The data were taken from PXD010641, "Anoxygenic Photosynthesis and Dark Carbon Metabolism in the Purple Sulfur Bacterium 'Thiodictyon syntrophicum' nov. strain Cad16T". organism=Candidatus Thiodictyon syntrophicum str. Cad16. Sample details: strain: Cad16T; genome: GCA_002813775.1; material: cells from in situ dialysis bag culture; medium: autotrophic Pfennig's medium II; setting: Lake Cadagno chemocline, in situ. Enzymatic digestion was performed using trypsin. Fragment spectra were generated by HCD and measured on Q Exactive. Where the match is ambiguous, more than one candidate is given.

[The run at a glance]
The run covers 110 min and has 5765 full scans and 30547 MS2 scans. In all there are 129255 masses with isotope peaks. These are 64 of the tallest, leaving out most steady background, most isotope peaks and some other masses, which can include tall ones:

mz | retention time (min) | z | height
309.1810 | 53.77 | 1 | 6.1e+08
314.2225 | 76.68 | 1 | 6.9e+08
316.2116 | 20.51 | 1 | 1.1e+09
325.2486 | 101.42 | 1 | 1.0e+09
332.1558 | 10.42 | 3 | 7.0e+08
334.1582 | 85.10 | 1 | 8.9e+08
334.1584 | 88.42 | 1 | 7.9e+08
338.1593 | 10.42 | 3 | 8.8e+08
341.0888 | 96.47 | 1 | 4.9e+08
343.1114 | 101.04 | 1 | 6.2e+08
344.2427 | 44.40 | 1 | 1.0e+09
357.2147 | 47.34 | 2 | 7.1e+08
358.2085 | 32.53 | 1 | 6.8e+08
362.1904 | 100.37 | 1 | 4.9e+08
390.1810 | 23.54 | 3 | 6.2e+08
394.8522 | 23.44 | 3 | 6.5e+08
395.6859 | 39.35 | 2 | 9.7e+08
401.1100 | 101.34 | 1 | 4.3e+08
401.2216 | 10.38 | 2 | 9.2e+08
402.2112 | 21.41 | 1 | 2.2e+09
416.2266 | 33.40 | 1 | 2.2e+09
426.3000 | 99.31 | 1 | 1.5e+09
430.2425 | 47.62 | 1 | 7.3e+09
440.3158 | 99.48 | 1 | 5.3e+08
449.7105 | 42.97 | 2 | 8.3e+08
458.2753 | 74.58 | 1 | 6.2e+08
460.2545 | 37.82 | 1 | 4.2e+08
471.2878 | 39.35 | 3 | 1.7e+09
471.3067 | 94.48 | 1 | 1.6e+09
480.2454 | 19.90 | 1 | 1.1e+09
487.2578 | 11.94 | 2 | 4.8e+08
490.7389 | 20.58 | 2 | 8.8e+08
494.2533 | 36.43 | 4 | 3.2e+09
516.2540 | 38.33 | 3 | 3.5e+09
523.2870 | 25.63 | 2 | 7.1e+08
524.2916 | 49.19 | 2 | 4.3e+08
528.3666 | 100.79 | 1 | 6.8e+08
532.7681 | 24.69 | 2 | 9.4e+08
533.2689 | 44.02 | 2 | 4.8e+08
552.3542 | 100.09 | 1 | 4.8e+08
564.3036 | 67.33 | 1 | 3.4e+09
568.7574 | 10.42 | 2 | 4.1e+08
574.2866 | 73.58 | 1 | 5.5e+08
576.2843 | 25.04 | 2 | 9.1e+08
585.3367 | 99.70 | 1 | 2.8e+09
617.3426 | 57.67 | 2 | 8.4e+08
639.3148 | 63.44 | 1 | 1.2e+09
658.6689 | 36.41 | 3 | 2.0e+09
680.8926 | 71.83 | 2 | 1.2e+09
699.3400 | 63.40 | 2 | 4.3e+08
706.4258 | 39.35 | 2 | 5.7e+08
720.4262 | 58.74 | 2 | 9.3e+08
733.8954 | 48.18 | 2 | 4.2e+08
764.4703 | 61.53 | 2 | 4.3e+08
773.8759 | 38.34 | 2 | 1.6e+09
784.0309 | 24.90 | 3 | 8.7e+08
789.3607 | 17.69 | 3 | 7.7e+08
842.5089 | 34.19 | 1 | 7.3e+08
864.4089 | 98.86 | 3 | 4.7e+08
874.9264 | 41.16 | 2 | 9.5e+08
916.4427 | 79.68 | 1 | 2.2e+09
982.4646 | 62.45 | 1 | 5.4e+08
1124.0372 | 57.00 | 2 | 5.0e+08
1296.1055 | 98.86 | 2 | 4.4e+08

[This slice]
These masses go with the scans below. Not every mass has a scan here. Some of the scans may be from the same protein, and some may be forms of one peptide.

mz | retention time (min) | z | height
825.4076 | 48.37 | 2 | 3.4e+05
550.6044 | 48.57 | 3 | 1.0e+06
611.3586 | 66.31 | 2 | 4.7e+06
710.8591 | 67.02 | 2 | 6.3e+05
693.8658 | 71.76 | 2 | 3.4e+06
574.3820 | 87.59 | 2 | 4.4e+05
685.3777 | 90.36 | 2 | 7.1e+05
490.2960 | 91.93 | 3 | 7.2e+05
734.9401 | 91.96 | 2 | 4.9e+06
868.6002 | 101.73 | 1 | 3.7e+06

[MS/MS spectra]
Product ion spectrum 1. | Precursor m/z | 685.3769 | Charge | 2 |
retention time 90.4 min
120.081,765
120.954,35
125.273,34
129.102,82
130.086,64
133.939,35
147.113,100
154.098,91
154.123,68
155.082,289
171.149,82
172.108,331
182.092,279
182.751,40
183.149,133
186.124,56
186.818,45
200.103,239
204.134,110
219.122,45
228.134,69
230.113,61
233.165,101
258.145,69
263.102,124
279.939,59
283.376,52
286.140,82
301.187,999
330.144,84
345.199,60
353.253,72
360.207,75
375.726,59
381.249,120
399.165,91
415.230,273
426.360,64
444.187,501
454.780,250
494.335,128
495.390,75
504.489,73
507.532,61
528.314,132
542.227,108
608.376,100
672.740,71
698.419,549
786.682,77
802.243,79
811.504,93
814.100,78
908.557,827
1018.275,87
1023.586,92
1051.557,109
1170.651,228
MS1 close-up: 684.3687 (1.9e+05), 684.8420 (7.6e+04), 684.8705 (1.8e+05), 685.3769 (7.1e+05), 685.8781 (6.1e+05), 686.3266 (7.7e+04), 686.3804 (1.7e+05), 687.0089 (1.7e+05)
Assigned peaks: y1 147.113, y2 204.134, y3 301.187, y4 415.230, y5 528.314, y7 698.419, y8 811.504, y9 908.557, y9^2+ 454.780, y10 1023.586, y11 1170.651, b2 200.103, y1-H2O 129.102, y1-NH3 130.086, y2-H2O 186.124, b2-H2O 182.092, b3-NH3 330.144, b4-H2O 444.187, b5-NH3 542.227, b10-H2O 1051.557, a2 172.108, internal-PG 155.082, internal-LN 228.134, internal-FD 263.102, internal-PLGL 381.249, internal-PLGLL 494.335, internal-PLGLLN 608.376, imm. F 120.081
Call: QAFDPLGLLNPGK, 0.99

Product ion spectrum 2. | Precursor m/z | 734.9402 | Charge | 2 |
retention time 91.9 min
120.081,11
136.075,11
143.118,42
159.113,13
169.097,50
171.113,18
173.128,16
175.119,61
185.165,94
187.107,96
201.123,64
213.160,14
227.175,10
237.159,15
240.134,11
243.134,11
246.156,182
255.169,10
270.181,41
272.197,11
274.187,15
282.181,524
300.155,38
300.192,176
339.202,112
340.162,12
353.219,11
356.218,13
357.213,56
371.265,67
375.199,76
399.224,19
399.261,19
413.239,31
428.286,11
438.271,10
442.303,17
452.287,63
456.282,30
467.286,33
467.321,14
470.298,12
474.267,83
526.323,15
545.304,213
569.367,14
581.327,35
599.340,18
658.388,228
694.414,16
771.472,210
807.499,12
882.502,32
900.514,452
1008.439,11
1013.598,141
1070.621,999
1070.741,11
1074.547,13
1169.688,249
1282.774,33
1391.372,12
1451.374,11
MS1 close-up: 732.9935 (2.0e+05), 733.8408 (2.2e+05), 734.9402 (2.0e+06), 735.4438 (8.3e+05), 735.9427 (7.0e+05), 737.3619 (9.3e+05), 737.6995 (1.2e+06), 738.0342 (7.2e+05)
Assigned peaks: y1 175.119, y2 246.156, y3 375.199, y4 474.267, y5 545.304, y6 658.388, y7 771.472, y8 900.514, y9 1013.598, y10 1070.621, y11 1169.688, y12 1282.774, b2 187.107, b3 300.192, b4 399.261, b5 456.282, b6 569.367, y8-H2O 882.502, b2-H2O 169.097, b3-H2O 282.181, b5-H2O 438.271, a2 159.113, a3 272.197, a4 371.265, a5 428.286, internal-GI-CO 143.118, internal-GI 171.113, internal-SL-CO 173.128, internal-LV-CO 185.165, internal-SL 201.123, internal-LV 213.160, internal-LL 227.175, internal-IE 243.134, internal-LVG 270.181, internal-GIE 300.155, internal-IEL 356.218, internal-SLVG 357.213, internal-VGIE 399.224, internal-GIEL 413.239
Call: VSLVGIELLAVEAR, 0.99

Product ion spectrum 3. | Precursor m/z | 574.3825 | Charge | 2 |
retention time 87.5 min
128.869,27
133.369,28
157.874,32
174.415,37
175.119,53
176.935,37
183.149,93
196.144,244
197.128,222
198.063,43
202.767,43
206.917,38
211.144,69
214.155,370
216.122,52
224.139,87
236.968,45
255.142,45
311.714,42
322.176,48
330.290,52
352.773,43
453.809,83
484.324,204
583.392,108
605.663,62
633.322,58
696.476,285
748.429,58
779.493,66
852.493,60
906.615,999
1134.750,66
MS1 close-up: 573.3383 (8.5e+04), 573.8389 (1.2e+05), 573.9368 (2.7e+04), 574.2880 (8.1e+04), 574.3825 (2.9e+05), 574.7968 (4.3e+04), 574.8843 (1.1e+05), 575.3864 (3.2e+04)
Assigned peaks: y1 175.119, y4 484.324, y5 583.392, y6 696.476, y8 906.615, y8^2+ 453.809, y2-NH3 255.142, b2-H2O 224.139, b3-NH3 322.176, a2 214.155, internal-LP-CO 183.149, internal-LP 211.144
Call: QLPLLVVLPR, 0.95

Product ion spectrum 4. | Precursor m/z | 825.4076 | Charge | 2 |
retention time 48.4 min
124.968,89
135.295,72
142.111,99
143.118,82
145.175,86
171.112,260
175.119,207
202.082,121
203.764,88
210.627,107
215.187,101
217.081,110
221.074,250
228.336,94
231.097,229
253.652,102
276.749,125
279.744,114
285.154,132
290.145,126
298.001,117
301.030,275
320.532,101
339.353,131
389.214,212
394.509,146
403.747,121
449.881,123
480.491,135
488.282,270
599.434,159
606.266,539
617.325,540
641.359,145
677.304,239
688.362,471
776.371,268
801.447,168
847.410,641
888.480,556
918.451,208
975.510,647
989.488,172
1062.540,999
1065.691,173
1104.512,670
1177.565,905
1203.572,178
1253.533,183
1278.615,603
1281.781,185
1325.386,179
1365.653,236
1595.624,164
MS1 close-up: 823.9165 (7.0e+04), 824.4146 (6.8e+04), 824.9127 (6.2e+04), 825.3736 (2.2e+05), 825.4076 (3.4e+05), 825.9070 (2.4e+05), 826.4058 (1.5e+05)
Assigned peaks: y1 175.119, y2 290.145, y3 389.214, y4 488.282, y5 617.325, y6 688.362, y7 801.447, y8 888.480, y9 975.510, y10 1062.540, y11 1177.565, y12 1278.615, y13 1365.653, b2 171.112, b3 285.154, a2 143.118, internal-NS 202.082, internal-TD 217.081
Call: VANSTDSSSLAEVVDR, 0.90
Another precursor seems to contribute: TEESVDAAAVAGGMEGR, charge 2, m/z 825.37; its peaks: b2 231.097, y6 606.266, y7 677.304, y8 776.371, y9 847.410, y10 918.451, y11 989.488, y12 1104.512, y13 1203.572

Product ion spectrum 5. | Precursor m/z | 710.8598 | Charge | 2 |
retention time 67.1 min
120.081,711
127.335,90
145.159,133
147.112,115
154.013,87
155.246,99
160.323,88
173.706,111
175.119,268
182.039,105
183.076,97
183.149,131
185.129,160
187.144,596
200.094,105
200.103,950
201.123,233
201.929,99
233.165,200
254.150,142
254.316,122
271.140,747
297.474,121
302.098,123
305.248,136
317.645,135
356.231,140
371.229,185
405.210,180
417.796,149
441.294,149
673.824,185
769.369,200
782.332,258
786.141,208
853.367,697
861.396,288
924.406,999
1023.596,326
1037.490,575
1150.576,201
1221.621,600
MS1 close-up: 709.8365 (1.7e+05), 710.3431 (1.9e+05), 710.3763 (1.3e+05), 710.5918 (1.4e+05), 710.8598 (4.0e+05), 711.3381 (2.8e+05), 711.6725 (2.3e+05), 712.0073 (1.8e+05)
Assigned peaks: y1 175.119, y3 405.210, y6 782.332, y7 853.367, y8 924.406, y9 1037.490, y10 1150.576, y11 1221.621, b2 200.103, b3 271.140, b2-NH3 183.076, internal-AL 185.129, imm. F 120.081
Call: AQALLAAFDDTER, 0.99

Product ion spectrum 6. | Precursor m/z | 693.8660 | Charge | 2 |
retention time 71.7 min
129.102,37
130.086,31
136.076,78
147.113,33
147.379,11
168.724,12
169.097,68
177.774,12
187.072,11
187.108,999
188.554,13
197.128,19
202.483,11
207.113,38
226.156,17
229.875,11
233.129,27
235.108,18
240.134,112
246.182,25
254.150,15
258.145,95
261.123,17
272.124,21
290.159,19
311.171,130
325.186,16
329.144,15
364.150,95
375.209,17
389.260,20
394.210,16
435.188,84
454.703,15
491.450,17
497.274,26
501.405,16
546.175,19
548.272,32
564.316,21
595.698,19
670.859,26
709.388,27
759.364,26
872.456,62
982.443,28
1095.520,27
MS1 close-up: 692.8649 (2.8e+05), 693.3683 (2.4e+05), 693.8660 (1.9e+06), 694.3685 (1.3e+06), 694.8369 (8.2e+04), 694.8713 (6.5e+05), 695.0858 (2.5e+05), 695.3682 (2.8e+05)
Assigned peaks: y2 187.108, y3 258.145, y6 497.274, b2 235.108, b3 364.150, b4 435.188, b5 548.272, y2-H2O 169.097, y3-H2O 240.134, y4-H2O 311.171, b9-H2O 872.456, a2 207.113, internal-AEA 272.124, imm. Y 136.076
Call: YAEAIGLTAPAAAPA, 0.99

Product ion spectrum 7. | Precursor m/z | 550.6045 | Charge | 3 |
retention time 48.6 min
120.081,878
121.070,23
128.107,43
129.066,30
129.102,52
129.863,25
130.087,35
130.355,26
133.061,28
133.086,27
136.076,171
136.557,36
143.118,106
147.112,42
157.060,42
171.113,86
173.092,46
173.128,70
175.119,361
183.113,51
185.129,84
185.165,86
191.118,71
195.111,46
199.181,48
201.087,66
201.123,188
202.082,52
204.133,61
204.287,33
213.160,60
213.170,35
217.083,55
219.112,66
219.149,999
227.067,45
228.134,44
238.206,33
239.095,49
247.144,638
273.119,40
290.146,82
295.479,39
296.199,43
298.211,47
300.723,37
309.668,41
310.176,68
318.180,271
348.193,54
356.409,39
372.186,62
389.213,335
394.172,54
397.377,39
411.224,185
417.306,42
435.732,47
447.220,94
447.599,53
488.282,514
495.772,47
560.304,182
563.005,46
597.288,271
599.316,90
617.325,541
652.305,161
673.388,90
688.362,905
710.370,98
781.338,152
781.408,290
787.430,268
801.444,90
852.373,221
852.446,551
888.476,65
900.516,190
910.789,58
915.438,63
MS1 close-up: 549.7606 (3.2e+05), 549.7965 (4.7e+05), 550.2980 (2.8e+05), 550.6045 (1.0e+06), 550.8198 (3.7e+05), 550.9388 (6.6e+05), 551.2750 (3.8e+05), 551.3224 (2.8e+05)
Same neutral mass as scan 4, in a different charge state and at about the same time. Shared peaks include that scan's y1, y2, y3, y4, y5, y6, y7 and y8.
Assigned peaks: y1 175.119, y2 290.146, y3 389.213, y3^2+ 195.111, y4 488.282, y5 617.325, y6 688.362, y7 801.444, y8 888.476, b2 171.113, b4 372.186, y2-NH3 273.119, y5-H2O 599.316, y8-H2O^2+ 435.732, a2 143.118
Call: VANSTDSSSLAEVVDR, 0.99

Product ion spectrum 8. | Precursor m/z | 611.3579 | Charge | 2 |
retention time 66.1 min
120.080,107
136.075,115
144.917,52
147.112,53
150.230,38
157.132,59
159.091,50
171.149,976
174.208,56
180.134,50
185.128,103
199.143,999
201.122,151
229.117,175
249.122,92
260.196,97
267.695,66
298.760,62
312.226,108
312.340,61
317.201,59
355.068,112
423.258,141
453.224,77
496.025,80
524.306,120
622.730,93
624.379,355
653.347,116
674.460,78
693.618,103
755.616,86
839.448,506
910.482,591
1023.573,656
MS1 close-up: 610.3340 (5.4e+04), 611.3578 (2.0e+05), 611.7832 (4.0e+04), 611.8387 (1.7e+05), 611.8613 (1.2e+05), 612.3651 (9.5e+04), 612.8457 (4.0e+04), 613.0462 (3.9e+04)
Assigned peaks: y1 147.112, y2 260.196, y3 423.258, y4 524.306, y5 653.347, y7 839.448, y8 910.482, y9 1023.573, b2 199.143, b3 312.226, a2 171.149, internal-IA-CO 157.132, internal-IA 185.128, internal-VE-CO 201.122, internal-VE 229.117, imm. Y 136.075
Call: VVIASVETYLK, 0.99

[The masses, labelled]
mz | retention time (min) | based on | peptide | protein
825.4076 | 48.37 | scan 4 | VANSTDSSSLAEVVDR | gvpA
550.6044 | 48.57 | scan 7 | VANSTDSSSLAEVVDR | gvpA
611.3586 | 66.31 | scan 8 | VVIASVETYLK | a variant or close relative of gvpA
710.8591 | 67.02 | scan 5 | AQALLAAFDDTER | FAD-binding oxidoreductase (A0A2K8UBK8)
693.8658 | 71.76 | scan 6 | YAEAIGLTAPAAAPA | gvpA
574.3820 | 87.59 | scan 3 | QLPLLVVLPR | FAD-binding oxidoreductase (A0A2K8UBK8)
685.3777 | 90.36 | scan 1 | QAFDPLGLLNPGK | FAD-binding oxidoreductase (A0A2K8UBK8)
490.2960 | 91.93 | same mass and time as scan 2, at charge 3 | VSLVGIELLAVEAR | gvpA
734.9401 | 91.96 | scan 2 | VSLVGIELLAVEAR | gvpA
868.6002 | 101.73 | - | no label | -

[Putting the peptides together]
- Scans 1, 3 and 5: 3 peptides of FAD-binding oxidoreductase (THSYN_19530, A0A2K8UBK8, Candidatus Thiodictyon). These scans cover residues 56-65, 236-248 and 460-472 of its 500 residues.
- Scans 2, 4, 6, 7 and 8: 4 peptides of Gas vesicle protein A (gvpA, A0A2K8UIN4, Candidatus Thiodictyon) or of its close relatives.